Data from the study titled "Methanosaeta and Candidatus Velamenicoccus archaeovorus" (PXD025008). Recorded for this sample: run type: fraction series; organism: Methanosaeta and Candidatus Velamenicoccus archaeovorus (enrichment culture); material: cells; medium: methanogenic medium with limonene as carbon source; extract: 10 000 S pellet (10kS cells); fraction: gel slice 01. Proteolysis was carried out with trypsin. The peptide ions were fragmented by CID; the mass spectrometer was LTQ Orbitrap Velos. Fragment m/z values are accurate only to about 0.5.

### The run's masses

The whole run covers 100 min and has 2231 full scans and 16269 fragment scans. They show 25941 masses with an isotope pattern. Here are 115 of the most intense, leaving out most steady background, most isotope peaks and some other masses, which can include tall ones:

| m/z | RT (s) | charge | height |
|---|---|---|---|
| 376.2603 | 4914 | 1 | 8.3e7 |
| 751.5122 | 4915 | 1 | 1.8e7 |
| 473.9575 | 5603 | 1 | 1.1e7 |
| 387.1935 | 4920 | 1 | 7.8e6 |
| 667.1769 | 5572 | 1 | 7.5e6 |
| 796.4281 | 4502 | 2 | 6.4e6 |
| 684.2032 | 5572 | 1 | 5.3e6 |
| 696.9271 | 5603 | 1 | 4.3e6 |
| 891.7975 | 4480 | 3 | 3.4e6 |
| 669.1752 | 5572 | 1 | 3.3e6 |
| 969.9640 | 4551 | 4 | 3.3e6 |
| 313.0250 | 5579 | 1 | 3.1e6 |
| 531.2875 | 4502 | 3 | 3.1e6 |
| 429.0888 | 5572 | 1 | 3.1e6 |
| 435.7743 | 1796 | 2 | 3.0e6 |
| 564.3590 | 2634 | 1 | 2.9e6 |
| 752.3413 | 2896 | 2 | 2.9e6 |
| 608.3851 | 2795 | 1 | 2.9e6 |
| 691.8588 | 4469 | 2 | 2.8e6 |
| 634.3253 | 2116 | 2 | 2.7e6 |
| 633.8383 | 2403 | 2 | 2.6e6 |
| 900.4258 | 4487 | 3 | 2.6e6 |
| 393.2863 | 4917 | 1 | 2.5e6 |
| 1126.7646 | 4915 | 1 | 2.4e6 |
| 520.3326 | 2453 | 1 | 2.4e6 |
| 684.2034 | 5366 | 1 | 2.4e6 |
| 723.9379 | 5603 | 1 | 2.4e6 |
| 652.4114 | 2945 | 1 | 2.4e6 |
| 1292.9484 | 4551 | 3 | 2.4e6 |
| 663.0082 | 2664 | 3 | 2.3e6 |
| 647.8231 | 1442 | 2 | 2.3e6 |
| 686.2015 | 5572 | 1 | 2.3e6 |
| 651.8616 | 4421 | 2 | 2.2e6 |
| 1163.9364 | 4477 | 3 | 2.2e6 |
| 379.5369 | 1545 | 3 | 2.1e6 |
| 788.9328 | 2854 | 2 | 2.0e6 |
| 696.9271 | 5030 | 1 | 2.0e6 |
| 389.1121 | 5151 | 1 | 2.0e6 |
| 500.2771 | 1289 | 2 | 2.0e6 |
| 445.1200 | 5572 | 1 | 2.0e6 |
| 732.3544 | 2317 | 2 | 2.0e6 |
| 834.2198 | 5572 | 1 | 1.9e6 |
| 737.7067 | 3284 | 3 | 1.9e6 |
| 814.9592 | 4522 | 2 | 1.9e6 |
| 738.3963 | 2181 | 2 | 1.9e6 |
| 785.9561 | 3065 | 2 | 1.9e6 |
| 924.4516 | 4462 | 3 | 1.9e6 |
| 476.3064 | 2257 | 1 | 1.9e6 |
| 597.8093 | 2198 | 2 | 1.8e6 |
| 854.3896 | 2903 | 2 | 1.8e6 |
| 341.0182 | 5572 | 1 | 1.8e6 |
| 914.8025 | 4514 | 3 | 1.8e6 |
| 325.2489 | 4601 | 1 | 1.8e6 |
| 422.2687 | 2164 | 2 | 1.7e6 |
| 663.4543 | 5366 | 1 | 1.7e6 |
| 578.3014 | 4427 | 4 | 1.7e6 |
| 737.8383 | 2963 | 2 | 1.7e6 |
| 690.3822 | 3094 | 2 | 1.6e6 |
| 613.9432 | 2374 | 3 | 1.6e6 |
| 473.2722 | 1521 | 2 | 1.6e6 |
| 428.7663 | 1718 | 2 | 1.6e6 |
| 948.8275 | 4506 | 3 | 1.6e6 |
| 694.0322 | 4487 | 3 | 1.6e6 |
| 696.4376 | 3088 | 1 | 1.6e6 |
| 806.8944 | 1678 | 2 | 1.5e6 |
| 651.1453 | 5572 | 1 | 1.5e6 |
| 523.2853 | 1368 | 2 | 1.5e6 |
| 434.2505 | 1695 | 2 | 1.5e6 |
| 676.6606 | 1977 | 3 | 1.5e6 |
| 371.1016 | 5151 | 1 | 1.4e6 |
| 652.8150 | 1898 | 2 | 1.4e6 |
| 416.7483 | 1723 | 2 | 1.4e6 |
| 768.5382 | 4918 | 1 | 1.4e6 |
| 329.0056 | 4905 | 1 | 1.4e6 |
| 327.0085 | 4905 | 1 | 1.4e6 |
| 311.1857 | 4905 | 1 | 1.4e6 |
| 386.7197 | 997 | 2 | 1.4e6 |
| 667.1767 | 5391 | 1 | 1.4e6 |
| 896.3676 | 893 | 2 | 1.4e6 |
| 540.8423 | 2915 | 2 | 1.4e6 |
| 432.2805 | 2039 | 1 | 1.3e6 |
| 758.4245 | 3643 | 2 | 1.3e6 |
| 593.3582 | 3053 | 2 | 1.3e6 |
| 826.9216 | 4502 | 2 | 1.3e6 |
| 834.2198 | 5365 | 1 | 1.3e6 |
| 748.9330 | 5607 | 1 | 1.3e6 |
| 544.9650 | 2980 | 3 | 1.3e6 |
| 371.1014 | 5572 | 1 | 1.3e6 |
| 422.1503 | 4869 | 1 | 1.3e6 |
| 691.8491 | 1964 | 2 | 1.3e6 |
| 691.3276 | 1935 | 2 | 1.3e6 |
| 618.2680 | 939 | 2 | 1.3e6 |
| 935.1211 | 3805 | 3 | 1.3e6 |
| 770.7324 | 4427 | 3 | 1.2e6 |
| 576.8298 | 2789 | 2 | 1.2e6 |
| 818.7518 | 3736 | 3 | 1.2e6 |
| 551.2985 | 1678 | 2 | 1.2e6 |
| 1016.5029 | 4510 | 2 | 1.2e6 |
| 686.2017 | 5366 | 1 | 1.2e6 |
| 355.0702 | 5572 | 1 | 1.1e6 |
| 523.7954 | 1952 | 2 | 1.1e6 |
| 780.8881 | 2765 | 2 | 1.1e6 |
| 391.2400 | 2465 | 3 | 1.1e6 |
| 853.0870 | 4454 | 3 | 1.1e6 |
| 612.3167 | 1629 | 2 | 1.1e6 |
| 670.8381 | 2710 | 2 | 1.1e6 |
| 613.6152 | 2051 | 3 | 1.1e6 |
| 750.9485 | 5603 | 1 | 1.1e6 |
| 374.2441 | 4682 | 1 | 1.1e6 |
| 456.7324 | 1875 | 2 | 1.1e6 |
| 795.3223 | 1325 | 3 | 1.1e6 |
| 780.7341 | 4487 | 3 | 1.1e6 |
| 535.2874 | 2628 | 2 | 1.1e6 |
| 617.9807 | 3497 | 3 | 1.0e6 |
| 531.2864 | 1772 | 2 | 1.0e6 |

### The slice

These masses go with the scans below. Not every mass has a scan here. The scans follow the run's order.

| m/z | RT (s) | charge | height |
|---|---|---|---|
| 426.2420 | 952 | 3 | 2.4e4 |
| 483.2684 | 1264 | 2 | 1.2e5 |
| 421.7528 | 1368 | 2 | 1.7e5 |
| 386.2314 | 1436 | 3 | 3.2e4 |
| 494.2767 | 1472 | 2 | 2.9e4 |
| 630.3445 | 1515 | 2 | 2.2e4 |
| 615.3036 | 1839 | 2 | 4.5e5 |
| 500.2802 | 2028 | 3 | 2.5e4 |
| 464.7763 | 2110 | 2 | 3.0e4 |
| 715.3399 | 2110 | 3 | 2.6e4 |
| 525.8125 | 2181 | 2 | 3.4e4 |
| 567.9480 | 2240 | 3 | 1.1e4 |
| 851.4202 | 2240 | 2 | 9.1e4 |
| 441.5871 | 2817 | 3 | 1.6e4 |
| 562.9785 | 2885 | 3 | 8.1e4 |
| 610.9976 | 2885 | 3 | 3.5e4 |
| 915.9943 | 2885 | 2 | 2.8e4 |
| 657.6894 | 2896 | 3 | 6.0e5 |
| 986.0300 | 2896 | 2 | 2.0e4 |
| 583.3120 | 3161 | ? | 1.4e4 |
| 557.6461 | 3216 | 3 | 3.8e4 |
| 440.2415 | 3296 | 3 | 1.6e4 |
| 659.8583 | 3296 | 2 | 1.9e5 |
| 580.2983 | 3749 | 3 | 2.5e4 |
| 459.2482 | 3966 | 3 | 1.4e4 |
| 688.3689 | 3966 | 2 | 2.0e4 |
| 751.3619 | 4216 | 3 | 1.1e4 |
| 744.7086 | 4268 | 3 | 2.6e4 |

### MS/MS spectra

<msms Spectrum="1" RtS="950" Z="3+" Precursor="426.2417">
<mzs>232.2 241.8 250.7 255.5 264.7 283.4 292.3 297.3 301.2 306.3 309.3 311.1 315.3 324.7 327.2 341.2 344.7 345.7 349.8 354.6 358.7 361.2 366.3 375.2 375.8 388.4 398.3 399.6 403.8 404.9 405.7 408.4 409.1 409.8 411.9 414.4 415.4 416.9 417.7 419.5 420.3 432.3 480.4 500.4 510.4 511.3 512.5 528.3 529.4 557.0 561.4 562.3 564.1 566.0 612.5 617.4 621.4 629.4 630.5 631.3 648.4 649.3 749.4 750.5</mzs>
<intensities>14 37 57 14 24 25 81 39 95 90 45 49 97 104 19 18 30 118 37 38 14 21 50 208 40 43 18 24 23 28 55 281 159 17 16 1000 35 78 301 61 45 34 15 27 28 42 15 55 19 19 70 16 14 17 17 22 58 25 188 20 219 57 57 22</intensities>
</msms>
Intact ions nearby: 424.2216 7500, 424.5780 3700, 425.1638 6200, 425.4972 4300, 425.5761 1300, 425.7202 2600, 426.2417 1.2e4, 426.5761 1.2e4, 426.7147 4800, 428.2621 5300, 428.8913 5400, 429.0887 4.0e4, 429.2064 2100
Peak identities:
414.4	b8-H2O²⁺
648.4	y6
375.2	y7²⁺
324.7	y6²⁺
315.3	b6²⁺
306.3	b6-H2O²⁺
561.4	y5
649.3	y6+i
749.4	y7
528.3	b5
432.3	y4
629.4	b6
750.5	y7+i
361.2	y3
529.4	b5+i
562.3	y5+i
Leading candidate: QKGTITSEATIK
Chance of being right: 99%

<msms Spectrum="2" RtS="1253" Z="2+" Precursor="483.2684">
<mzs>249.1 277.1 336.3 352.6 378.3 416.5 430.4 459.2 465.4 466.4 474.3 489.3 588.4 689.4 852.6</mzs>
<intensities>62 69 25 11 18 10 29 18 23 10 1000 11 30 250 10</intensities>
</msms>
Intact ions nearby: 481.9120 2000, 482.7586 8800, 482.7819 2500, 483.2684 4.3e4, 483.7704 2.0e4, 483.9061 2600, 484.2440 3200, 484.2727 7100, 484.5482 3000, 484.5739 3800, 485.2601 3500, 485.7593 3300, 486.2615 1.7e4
Peak identities:
474.3	precursor-H2O²⁺
689.4	y7
277.1	b2
249.1	a2
588.4	y6
336.3	y7-H2O²⁺
378.3	b3
Leading candidate: IYTVSPASK
Chance of being right: 99%

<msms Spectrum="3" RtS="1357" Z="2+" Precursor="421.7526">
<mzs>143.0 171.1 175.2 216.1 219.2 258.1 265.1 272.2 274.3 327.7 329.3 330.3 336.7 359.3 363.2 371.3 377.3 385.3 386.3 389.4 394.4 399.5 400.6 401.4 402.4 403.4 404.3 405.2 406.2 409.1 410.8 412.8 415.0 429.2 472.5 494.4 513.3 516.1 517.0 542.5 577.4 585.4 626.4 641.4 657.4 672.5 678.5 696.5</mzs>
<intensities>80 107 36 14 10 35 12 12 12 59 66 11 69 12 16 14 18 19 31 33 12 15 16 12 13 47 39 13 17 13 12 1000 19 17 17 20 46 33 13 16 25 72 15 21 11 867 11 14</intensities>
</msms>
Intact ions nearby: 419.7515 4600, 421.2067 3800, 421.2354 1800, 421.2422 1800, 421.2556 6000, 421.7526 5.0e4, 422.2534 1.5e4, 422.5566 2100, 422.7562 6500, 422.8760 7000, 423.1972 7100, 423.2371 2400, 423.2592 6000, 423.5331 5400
Peak identities:
412.8	precursor-H2O²⁺
672.5	y6
171.1	b2
143.0	a2
585.4	y5
336.7	y6²⁺
327.7	y6-H2O²⁺
258.1	b3
386.3	y7²⁺
Leading candidate: AVSPELVK
Chance of being right: 35%
Runners-up: none of these - 65%

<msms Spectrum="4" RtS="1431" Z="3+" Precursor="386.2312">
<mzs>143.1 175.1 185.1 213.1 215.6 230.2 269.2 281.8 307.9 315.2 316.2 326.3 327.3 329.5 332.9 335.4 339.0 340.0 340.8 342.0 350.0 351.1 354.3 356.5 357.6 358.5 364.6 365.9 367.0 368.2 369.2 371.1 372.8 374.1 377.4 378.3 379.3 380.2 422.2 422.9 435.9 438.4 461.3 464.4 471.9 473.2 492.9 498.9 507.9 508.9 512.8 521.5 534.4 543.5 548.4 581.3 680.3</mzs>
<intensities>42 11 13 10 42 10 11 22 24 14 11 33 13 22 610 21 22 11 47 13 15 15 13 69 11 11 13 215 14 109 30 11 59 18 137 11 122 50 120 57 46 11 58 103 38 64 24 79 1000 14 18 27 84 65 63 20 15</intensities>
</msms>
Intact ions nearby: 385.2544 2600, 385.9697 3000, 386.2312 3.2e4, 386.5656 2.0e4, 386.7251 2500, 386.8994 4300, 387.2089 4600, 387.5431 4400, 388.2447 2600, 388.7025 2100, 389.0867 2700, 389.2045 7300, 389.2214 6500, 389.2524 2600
Peak identities:
507.9	y9²⁺
332.9	y9-H2O³⁺
379.3	y6²⁺
464.4	y8²⁺
534.4	y10-H2O²⁺
543.5	y10²⁺
435.9	y7²⁺
143.1	b2
Leading candidate: AASGIVVEVRR
Chance of being right: 99%

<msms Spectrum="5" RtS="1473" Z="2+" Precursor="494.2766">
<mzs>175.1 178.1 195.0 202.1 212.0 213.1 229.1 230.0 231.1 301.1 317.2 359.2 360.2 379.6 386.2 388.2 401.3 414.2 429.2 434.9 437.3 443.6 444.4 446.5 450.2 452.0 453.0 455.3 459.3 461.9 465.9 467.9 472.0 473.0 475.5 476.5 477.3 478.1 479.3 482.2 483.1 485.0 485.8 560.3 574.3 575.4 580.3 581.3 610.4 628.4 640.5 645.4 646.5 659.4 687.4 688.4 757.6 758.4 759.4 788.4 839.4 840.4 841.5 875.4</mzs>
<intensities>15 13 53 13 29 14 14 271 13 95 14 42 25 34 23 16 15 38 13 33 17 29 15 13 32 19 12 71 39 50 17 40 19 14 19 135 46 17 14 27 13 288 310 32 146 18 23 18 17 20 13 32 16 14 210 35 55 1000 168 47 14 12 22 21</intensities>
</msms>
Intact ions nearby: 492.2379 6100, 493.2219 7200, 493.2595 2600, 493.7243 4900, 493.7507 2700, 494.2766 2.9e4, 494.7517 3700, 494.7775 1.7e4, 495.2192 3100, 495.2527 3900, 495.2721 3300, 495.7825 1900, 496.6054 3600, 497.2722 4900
Peak identities:
758.4	y8
485.0	precursor-H2O²⁺
230.0	b2
687.4	y7
759.4	y8+i
574.3	y6
301.1	b3
459.3	y5
414.2	b4
688.4	y7+i
212.0	b2-H2O
386.2	a4
841.5	b9
575.4	y6+i
Leading candidate: TQAIDAAGIK
Chance of being right: 99%

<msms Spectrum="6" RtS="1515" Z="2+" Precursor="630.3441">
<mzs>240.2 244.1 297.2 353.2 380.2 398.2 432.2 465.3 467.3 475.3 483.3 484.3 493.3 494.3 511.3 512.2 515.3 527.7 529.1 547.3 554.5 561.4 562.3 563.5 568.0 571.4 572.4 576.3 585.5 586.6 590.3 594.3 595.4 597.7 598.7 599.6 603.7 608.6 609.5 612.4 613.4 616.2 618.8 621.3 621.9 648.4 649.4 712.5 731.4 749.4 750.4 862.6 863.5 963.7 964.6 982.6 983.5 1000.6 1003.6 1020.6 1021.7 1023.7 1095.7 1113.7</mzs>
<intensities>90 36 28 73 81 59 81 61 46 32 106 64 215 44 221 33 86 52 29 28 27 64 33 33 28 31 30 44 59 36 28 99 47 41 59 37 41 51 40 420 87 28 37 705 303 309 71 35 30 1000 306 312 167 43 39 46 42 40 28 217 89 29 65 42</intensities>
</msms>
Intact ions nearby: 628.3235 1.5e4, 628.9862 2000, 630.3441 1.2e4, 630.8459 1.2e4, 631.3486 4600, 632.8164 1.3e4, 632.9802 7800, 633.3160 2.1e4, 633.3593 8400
Relative to scan 1, the neutral mass is about 17.03 Da lighter. Shared peaks include scan 1's y4, y5, y6 and y7. Shifted by that mass: that scan's b5 to 511.3, b6 to 612.4.
Peak identities:
749.4	y7
621.3	precursor-H2O²⁺
612.4	b6
862.6	y8
648.4	y6
750.4	y7+i
511.3	b5
1020.6	y10
493.3	b5-H2O
863.5	y8+i
483.3	a5
594.3	b6-H2O
240.2	b2
1021.7	y10+i
613.4	b6+i
380.2	b4-H2O
432.2	y4
649.4	y6+i
1095.7	b11-H2O
561.4	y5
398.2	b4
963.7	y9
1113.7	b11
1000.6	b10
512.2	b5+i
731.4	y7-H2O
1003.6	y10-NH3
297.2	b3
Leading candidate: (-17.03)-QKGTITSEATIK
Chance of being right: 99%

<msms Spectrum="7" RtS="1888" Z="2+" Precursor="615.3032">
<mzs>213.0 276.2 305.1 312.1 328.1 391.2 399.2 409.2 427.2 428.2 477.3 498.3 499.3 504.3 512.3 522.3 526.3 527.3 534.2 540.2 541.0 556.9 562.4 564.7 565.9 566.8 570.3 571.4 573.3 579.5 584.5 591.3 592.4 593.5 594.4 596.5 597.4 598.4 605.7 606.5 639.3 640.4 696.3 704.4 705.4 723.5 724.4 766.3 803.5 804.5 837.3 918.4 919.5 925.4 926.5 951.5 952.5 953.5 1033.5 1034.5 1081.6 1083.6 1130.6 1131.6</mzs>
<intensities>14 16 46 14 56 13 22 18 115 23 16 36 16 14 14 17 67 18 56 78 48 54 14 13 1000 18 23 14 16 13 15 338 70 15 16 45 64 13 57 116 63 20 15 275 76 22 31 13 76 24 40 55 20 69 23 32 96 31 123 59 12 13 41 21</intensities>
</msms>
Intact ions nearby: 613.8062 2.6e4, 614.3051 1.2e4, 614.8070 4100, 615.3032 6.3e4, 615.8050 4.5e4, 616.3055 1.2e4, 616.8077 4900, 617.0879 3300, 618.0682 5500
Peak identities:
565.9	y12²⁺
591.3	y7
704.4	y8
1033.5	y11
606.5	precursor-H2O²⁺
427.2	b4
705.4	y8+i
803.5	y9
592.4	y7+i
925.4	b10
526.3	b5
639.3	b6
1034.5	y11+i
534.2	y6
918.4	y10
305.1	y3
1130.6	y12
498.3	a5
804.5	y9+i
428.2	b4+i
926.5	b10+i
399.2	a4
1131.6	y12+i
919.5	y10+i
640.4	b6+i
527.3	b5+i
477.3	y5
696.3	b7
Leading candidate: VPDDVLGGGDGTK
Chance of being right: 99%

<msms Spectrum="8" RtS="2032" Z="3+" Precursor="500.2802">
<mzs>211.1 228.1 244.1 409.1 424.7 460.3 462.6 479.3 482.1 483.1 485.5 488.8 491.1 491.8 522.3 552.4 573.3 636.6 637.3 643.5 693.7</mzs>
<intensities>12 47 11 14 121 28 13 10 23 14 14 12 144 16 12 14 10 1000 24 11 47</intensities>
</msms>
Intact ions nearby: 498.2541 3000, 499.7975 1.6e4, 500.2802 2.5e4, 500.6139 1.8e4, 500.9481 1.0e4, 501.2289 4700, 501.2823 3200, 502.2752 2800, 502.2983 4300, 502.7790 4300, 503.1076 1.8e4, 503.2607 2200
Peak identities:
636.6	y12²⁺
491.1	b5-H2O
424.7	y7²⁺ or y12³⁺
228.1	b2
693.7	y13²⁺
460.3	y8²⁺
Leading candidate: INPALAAEEKPAFK
Chance of being right: 90%

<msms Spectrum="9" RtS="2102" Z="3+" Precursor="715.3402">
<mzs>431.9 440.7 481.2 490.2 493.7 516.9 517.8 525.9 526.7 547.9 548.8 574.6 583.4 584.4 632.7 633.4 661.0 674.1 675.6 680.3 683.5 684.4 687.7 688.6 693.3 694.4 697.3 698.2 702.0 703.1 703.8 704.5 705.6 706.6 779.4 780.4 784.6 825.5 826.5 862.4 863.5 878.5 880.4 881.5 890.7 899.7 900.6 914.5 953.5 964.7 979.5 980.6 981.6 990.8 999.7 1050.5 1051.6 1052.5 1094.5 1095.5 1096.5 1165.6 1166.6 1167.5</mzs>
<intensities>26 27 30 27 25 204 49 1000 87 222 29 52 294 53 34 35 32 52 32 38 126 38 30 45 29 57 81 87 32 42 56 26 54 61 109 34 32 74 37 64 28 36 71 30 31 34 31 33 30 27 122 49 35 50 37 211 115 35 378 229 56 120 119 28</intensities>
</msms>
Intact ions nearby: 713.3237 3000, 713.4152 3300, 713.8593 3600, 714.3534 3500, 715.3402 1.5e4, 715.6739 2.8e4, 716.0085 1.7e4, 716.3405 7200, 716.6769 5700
Peak identities:
525.9	y9²⁺
1094.5	b10
583.4	y10²⁺
1095.5	b10+i
547.9	b10²⁺
1050.5	y9
516.9	y9-H2O²⁺
683.5	y12²⁺
979.5	b9
1165.6	y10
1051.6	y9+i
779.4	b7
825.5	y7
880.4	b8
862.4	b8-H2O
980.6	b9+i
680.3	b6
826.5	y7+i
780.4	b7+i
881.5	b8+i
953.5	y8
863.5	b8-H2O+i
Leading candidate: TDKYGDVTVDPQTM(+15.99)ETSIK
Chance of being right: 99%

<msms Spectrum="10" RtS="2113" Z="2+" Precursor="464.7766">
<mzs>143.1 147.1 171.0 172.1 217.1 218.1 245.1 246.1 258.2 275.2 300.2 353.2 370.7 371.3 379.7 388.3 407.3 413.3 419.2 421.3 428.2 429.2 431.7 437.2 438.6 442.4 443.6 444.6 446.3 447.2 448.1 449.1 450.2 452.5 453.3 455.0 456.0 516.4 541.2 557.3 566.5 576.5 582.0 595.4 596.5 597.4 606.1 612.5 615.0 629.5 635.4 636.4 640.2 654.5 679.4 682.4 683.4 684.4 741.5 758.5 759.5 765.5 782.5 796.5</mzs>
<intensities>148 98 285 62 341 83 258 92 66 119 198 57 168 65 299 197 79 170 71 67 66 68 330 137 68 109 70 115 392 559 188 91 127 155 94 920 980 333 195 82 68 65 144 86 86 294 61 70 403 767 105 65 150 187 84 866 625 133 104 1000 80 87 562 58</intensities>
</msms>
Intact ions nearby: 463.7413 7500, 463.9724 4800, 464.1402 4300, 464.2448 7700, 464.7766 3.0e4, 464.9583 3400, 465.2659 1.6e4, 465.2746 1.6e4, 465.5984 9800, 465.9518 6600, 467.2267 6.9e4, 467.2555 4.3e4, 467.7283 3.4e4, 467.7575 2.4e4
Peak identities:
758.5	y6
456.0	precursor-H2O²⁺
629.5	y5
782.5	b7
516.4	y4
379.7	y6²⁺
171.0	b2
300.2	b3
388.3	y3
541.2	b5
654.5	b6
413.3	b4
143.1	a2
275.2	y2
741.5	y6-NH3
147.1	y1
765.5	b7-NH3
759.5	y6+i
612.5	y5-NH3
258.2	y2-NH3
371.3	y3-NH3
Leading candidate: GLELQIQK
Chance of being right: 99%

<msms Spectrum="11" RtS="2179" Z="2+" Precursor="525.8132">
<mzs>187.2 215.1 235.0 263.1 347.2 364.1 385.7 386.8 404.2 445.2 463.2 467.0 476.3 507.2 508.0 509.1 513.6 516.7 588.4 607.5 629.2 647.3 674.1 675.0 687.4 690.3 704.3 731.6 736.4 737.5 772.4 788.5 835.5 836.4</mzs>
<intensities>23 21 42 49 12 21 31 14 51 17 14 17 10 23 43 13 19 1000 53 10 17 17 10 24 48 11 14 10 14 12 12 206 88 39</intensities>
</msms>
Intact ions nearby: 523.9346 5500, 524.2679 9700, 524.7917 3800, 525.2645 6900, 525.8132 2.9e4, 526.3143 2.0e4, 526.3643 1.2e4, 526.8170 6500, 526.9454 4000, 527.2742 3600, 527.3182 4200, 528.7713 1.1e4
Peak identities:
516.7	precursor-H2O²⁺
788.5	y8
588.4	y6
404.2	y4
263.1	b2
687.4	y7
235.0	a2
385.7	y8-H2O²⁺
364.1	b3
647.3	b6
704.3	b7
347.2	y3
Leading candidate: VYTVALGTVK
Chance of being right: 99%

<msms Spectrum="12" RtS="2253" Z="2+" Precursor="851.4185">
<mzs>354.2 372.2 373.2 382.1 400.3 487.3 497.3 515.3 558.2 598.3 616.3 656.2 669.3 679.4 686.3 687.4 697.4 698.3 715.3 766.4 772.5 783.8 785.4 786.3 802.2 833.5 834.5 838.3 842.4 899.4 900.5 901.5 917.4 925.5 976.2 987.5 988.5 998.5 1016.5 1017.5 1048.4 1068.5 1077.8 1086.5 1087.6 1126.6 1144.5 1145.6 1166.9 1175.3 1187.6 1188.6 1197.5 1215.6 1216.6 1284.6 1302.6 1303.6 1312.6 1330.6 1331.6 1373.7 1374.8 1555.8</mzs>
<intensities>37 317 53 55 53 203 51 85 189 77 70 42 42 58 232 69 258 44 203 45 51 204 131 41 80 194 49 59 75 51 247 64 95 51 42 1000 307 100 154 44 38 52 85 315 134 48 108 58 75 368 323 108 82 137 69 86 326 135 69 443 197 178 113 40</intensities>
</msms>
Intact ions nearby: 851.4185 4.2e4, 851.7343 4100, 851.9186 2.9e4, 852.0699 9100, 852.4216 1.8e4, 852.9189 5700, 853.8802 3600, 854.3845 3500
Peak identities:
987.5	y9
1330.6	b14
1302.6	y12
1187.6	y11
372.2	y3
1086.5	y10
988.5	y9+i
697.4	b8-H2O
900.5	y8
686.3	y6
715.3	b8
487.3	y4
1331.6	b14+i
558.2	y5
1373.7	y13
1016.5	b11
1215.6	b13
1303.6	y12+i
1087.6	y10+i
785.4	y7
1374.8	y13+i
1188.6	y11+i
1144.5	b12
998.5	b11-H2O
917.4	b10
1284.6	y12-H2O
515.3	b6
1197.5	b13-H2O
598.3	b7-H2O
842.4	precursor-H2O²⁺
616.3	b7
1216.6	b13+i
1312.6	b14-H2O
901.5	y8+i
1145.6	b12+i
382.1	b5-H2O
400.3	b5
373.2	y3+i
1068.5	y10-H2O
497.3	b6-H2O
772.5	y15²⁺
899.4	b10-H2O
1126.6	b12-H2O
698.3	b8-H2O+i
1017.5	b11+i
669.3	y6-NH3
786.3	y7+i
1555.8	b16
354.2	y3-H2O
Leading candidate: TGGLADTVSDVQADPQK
Chance of being right: 99%

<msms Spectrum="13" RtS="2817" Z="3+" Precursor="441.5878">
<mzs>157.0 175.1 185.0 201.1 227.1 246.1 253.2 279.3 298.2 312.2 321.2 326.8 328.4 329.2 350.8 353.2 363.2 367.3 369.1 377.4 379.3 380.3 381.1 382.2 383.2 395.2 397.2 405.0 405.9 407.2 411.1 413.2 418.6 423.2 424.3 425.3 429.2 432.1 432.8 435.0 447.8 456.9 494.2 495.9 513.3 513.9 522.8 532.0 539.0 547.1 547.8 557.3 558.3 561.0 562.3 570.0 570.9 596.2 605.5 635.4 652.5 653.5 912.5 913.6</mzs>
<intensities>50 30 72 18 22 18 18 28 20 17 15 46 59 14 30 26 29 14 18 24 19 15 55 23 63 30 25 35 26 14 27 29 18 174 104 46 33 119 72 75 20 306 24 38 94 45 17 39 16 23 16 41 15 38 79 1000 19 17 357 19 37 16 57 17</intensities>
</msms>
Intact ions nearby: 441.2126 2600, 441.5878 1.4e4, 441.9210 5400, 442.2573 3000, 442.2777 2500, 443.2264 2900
Peak identities:
570.0	y10²⁺
605.5	y11²⁺
456.9	y8²⁺
513.3	y9²⁺
185.0	b2
912.5	y8
157.0	a2
350.8	y6²⁺
913.6	y8+i
Leading candidate: IALIPDHFTPAK
Chance of being right: 80%
Runners-up: none of these - 20%

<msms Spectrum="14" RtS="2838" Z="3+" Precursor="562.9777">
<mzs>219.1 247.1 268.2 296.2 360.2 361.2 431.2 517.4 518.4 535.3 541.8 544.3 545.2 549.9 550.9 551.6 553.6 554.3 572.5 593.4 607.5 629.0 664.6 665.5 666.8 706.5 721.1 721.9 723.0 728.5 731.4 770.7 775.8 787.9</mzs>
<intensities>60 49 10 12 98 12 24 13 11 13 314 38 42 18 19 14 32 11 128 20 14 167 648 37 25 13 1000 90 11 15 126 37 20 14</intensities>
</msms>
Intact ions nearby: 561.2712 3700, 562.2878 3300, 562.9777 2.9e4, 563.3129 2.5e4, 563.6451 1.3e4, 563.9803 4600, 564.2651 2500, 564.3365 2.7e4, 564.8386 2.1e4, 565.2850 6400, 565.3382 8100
Peak identities:
721.1	y13²⁺
664.6	y12²⁺
629.0	y11²⁺
572.5	y10²⁺
360.2	b3
219.1	a2
247.1	b2
544.3	b5
770.7	y14²⁺
431.2	b4
361.2	b3+i
Leading candidate: M(+15.99)VIAIPSGITEVERR
Chance of being right: 90%

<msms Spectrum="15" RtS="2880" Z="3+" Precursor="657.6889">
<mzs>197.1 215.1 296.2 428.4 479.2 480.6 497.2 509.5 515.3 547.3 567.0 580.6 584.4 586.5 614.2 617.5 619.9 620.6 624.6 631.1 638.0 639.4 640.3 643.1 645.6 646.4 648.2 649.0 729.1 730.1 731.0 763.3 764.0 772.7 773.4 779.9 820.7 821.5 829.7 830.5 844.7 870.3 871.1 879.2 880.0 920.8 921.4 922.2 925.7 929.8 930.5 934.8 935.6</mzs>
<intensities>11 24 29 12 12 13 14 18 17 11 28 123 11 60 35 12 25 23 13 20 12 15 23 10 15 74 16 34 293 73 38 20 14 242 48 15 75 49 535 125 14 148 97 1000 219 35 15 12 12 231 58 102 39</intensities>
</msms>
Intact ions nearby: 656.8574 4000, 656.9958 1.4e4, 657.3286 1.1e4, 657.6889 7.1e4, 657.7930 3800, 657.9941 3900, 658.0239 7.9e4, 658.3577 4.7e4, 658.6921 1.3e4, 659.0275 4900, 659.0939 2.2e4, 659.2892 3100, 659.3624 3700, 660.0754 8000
Peak identities:
879.2	y16²⁺
829.7	y15²⁺
729.1	y13²⁺
772.7	y14²⁺
929.8	y17²⁺
870.3	y16-H2O²⁺ or y16-NH3²⁺
580.6	y16-H2O³⁺
586.5	y16³⁺
649.0	b12²⁺
296.2	b3-H2O
567.0	y10²⁺
215.1	b2
Leading candidate: ITVNSPVQGDVWKEGLTK
Chance of being right: 99%

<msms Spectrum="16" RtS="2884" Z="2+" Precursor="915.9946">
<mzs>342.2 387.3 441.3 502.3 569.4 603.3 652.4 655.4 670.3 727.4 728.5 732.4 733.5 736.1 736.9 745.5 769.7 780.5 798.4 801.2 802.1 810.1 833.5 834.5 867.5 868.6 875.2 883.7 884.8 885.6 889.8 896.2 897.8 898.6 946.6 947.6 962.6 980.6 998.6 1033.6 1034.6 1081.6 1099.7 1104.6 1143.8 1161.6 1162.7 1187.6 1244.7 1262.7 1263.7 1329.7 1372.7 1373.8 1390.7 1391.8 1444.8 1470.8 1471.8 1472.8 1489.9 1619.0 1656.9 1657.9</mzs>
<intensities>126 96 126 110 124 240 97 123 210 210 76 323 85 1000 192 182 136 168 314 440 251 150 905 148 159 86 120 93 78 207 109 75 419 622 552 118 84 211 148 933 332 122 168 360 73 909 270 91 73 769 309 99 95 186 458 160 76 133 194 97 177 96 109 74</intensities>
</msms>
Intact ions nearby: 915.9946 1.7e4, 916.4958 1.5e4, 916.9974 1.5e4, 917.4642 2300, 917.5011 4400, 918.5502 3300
Peak identities:
1033.6	y9
1161.6	y11
833.5	y7
1262.7	y12
946.6	y8
1390.7	y13
1104.6	y10
1034.6	y9+i
732.4	y6
798.4	b8
1263.7	y12+i
1162.7	y11+i
603.3	y5
980.6	b10-H2O
727.4	b7
670.3	b6
885.6	b9
1471.8	y14-H2O
745.5	y14²⁺
1489.9	y14
1099.7	b11
780.5	b8-H2O
1391.8	y13+i
867.5	b9-H2O
810.1	y15²⁺
998.6	b10
834.5	y7+i
441.3	b4
342.2	b3
569.4	b5
1081.6	b11-H2O
947.6	y8+i
502.3	y4
1656.9	b16
1329.7	b13
652.4	b6-H2O
387.3	y3
1372.7	y13-H2O
868.6	b9-H2O+i
733.5	y6+i
728.5	b7+i
1444.8	b14
1657.9	b16+i
1143.8	y11-H2O
1244.7	y12-H2O
Leading candidate: IVEVQTGASLTETDIVR
Chance of being right: 99%

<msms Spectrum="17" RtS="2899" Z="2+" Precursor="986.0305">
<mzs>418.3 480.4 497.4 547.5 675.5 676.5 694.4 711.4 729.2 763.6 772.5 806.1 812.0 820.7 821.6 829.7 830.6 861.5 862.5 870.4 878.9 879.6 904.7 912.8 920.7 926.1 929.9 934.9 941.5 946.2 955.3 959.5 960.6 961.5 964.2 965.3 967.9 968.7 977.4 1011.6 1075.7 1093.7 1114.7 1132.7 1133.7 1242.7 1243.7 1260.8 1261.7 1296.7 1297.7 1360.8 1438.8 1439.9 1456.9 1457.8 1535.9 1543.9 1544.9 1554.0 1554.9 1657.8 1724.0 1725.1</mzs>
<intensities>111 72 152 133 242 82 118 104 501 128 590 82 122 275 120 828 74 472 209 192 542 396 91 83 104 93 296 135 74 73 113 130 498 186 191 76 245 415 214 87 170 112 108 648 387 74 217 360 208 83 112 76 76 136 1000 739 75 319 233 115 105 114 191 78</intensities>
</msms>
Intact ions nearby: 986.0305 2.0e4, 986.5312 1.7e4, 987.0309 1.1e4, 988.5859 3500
Same neutral mass as scan 15, in a different charge state and at about the same time. Shared peaks include scan 15's y13²⁺, y14²⁺, y15²⁺, y16²⁺ and y17²⁺.
Peak identities:
1456.9	y13
829.7	y15²⁺
1457.8	y13+i
1132.7	y10
772.5	y14²⁺
878.9	y16²⁺
729.2	y13²⁺
960.6	y8
861.5	y7
1133.7	y10+i
1260.8	y11
1543.9	y14
929.9	y17²⁺
675.5	y6
1544.9	y14+i
1243.7	y11-NH3
977.4	precursor-H2O²⁺
862.5	y7+i
1261.7	y11+i
1724.0	b16
961.5	y8+i
1075.7	y9
497.4	b5-H2O
1439.9	y13-NH3
547.5	y5
763.6	y14-H2O²⁺
694.4	b7-NH3
1657.8	y15
418.3	y4
1114.7	y10-H2O
711.4	b7
920.7	y17-H2O²⁺
1011.6	b10
1296.7	b12
806.1	b15²⁺
676.5	y6+i
1725.1	b16+i
1438.8	y13-H2O
1535.9	b14-H2O
1242.7	y11-H2O
Leading candidate: ITVNSPVQGDVWKEGLTK
Chance of being right: 99%

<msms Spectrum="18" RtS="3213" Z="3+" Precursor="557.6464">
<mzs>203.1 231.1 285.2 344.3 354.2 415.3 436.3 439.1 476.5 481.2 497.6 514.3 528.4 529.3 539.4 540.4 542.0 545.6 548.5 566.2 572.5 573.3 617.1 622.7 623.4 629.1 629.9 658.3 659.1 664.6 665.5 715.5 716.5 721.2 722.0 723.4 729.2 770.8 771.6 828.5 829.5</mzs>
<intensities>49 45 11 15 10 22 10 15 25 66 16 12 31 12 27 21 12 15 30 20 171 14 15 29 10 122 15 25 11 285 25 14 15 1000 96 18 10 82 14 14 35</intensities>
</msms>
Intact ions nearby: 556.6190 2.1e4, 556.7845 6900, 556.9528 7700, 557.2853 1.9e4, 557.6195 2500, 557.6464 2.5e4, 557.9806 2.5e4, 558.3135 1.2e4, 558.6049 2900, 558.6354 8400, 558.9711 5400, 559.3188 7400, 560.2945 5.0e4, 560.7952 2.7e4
Relative to scan 14, the neutral mass is about 15.99 Da lighter. Shared peaks include scan 14's y10²⁺, y11²⁺, y12²⁺, y13²⁺ and y14²⁺. Shifted by that mass: scan 14's b2 to 231.1, b4 to 415.3, b5 to 528.4.
Peak identities:
721.2	y13²⁺
664.6	y12²⁺
572.5	y10²⁺
629.1	y11²⁺
770.8	y14²⁺
481.2	y13³⁺
203.1	a2
231.1	b2
528.4	b5
415.3	b4
529.3	b5+i
Leading candidate: MVIAIPSGITEVERR
Chance of being right: 90%

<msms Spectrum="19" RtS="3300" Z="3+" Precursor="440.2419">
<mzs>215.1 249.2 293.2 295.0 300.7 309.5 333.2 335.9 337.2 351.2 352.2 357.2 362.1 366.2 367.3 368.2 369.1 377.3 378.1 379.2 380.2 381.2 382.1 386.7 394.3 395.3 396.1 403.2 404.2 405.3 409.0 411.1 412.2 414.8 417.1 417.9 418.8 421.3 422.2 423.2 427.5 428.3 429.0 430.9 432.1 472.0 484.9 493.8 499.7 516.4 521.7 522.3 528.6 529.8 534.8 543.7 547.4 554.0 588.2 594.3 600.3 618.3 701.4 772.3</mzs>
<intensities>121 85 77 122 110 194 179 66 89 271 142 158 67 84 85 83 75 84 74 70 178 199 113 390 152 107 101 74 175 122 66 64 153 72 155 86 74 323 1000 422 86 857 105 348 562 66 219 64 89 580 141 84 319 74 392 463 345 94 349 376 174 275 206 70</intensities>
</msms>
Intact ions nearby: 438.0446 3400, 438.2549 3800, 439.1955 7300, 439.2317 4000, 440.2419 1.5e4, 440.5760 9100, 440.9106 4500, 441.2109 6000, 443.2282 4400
Peak identities:
428.3	b8-H2O²⁺ or y4-H2O
543.7	b10²⁺
386.7	b7²⁺
588.2	b5
547.4	y5
618.3	y6
351.2	b6²⁺
484.9	b9-H2O²⁺
701.4	b6
333.2	y3
215.1	b2
366.2	y7²⁺
414.8	y8-H2O²⁺
772.3	b7
493.8	b9²⁺
Leading candidate: ITEEDIATIVSK
Chance of being right: 90%

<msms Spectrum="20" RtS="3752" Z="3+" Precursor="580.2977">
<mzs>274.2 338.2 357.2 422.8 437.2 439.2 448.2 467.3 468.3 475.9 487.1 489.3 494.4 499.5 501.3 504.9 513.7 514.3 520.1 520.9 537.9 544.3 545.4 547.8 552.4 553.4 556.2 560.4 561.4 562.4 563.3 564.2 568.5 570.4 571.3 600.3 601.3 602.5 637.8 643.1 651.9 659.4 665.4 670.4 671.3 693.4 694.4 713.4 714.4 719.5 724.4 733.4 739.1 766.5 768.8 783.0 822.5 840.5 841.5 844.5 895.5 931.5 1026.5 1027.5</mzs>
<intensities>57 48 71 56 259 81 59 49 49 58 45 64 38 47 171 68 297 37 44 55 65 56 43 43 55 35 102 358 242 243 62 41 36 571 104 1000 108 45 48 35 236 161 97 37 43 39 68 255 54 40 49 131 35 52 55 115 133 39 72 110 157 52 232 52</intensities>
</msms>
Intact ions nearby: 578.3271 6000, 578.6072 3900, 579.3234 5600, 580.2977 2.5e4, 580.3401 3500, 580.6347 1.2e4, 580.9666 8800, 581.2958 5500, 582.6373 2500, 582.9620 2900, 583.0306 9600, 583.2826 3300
Peak identities:
600.3	y4
570.4	b10²⁺
513.7	b9²⁺
437.2	y3 or b4
713.4	y5
651.9	y10²⁺ or b11²⁺
1026.5	b9
895.5	b8
733.4	b12²⁺
783.0	b13²⁺
844.5	y6
601.3	y4+i
665.4	b6
439.2	b8-H2O²⁺
357.2	y5²⁺
537.9	y8²⁺
448.2	b8²⁺
274.2	y2
422.8	y6²⁺
714.4	y5+i
1027.5	b9+i
766.5	b7
Leading candidate: VHLSEVTEMIYYVR
Chance of being right: 99%

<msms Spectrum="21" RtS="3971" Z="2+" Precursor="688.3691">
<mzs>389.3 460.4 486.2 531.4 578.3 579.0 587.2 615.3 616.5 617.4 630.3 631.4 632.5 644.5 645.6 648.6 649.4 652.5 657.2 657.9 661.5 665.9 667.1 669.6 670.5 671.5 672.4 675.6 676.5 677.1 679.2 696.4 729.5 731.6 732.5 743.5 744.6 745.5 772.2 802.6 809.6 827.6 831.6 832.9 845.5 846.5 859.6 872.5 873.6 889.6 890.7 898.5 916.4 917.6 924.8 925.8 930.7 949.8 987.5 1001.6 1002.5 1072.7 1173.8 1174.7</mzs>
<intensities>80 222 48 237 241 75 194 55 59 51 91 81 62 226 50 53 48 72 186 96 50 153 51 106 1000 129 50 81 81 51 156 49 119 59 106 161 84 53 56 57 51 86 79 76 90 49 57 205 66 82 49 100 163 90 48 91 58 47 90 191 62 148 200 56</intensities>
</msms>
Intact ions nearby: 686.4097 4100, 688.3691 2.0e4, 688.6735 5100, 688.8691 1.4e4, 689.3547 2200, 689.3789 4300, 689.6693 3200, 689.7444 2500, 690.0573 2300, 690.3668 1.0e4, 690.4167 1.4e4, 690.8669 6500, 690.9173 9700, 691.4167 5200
Peak identities:
531.4	y5
644.5	y6
460.4	y4
872.5	y8
1173.8	y11
1001.6	y9
916.4	b9
743.5	y7
1072.7	y10
732.5	b7
898.5	b9-H2O
845.5	b8
987.5	b10
827.6	b8-H2O
744.6	y7+i
389.3	y3
873.6	y8+i
1002.5	y9+i
1174.7	y11+i
615.3	b6-H2O
645.6	y6+i
846.5	b8+i
486.2	b5-H2O
Leading candidate: TTTAEEVIAALEK
Chance of being right: 99%

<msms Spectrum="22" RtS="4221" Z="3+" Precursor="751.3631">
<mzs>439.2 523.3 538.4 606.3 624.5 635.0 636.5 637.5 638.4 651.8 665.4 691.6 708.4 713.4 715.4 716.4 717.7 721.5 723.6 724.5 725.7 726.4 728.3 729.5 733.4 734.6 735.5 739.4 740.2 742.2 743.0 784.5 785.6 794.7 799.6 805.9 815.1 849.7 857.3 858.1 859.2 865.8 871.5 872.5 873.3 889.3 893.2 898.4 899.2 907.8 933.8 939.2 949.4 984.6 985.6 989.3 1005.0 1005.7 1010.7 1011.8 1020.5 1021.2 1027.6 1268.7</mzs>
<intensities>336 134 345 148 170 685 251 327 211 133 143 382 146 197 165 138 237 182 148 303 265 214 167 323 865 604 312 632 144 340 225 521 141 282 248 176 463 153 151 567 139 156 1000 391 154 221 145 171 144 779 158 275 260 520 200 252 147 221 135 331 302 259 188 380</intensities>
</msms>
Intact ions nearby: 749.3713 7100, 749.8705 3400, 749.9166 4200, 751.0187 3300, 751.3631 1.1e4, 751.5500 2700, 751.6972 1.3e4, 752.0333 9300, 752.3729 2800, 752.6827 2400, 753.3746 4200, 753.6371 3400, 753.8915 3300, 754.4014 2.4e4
Peak identities:
871.5	y7
907.8	b16²⁺
635.0	b11²⁺
739.4	b6
858.1	b15²⁺
784.5	y6
984.6	y8
815.1	y14²⁺
872.5	y7+i
691.6	b12²⁺
1268.7	b11
538.4	y4
439.2	y3
637.5	y5
1020.5	y17²⁺
939.2	y16²⁺
989.3	b17²⁺
799.6	b14-H2O²⁺
985.6	y8+i
721.5	b6-H2O
624.5	b5
865.8	y15²⁺
785.6	y6+i
523.3	b4
Leading candidate: IVYFTN(+0.98)GDNNELSFVVYEK
Chance of being right: 80%
Runners-up: IVYFTNGDN(+0.98)NELSFVVYEK - 10%; IVYFTNGDNN(+0.98)ELSFVVYEK - 5%
The fragments leave the site open.

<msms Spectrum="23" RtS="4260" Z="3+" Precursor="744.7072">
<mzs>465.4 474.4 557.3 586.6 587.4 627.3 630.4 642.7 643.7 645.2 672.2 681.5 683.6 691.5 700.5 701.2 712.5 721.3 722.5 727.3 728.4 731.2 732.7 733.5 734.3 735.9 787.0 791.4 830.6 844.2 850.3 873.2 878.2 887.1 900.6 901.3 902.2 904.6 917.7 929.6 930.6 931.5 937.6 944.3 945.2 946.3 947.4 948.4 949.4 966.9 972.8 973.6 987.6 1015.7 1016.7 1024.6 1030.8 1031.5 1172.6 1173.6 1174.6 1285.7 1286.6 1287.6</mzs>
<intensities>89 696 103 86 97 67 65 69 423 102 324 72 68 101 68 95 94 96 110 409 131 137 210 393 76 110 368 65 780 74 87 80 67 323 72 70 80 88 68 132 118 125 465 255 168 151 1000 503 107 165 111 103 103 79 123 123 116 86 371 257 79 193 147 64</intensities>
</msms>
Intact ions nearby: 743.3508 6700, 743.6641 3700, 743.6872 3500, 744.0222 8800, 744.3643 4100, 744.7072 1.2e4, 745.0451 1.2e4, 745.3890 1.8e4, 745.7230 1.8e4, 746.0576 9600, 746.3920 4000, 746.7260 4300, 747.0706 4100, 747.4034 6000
Peak identities:
947.4	y8
474.4	y8²⁺
948.4	y8+i
643.7	b13²⁺
1172.6	b12
1173.6	b12+i
1285.7	b13
1286.6	b13+i
645.2	y11²⁺
721.3	y6
850.3	y7
844.2	y15²⁺
917.7	y16²⁺
Leading candidate: AAQAGFADLVLDIPENTTTER
Chance of being right: 90%

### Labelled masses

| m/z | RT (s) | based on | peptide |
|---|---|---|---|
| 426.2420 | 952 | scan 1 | QKGTITSEATIK |
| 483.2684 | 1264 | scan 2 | IYTVSPASK |
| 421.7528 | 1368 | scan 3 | AVSPELVK (only a guess) |
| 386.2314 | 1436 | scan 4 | AASGIVVEVRR |
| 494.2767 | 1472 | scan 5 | TQAIDAAGIK |
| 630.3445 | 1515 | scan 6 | (-17.03)-QKGTITSEATIK |
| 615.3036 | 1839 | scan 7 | VPDDVLGGGDGTK |
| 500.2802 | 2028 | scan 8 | INPALAAEEKPAFK |
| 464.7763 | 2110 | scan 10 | GLELQIQK |
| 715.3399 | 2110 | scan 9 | TDKYGDVTVDPQTM(+15.99)ETSIK |
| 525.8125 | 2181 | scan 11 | VYTVALGTVK |
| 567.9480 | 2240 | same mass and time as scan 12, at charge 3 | TGGLADTVSDVQADPQK |
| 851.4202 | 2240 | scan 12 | TGGLADTVSDVQADPQK |
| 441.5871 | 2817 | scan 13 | IALIPDHFTPAK (uncertain) |
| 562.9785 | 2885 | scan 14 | M(+15.99)VIAIPSGITEVERR |
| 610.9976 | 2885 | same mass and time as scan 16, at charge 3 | IVEVQTGASLTETDIVR |
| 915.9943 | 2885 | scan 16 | IVEVQTGASLTETDIVR |
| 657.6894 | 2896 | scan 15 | ITVNSPVQGDVWKEGLTK |
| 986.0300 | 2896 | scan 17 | ITVNSPVQGDVWKEGLTK |
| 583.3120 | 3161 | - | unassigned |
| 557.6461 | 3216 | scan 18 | MVIAIPSGITEVERR |
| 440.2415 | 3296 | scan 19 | ITEEDIATIVSK |
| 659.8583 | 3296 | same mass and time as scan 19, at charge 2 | ITEEDIATIVSK |
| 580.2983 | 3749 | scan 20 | VHLSEVTEMIYYVR |
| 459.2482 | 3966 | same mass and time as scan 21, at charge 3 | TTTAEEVIAALEK |
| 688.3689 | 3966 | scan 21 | TTTAEEVIAALEK |
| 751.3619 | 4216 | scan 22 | IVYFTN(+0.98)GDNNELSFVVYEK (site uncertain) |
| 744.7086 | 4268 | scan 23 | AAQAGFADLVLDIPENTTTER |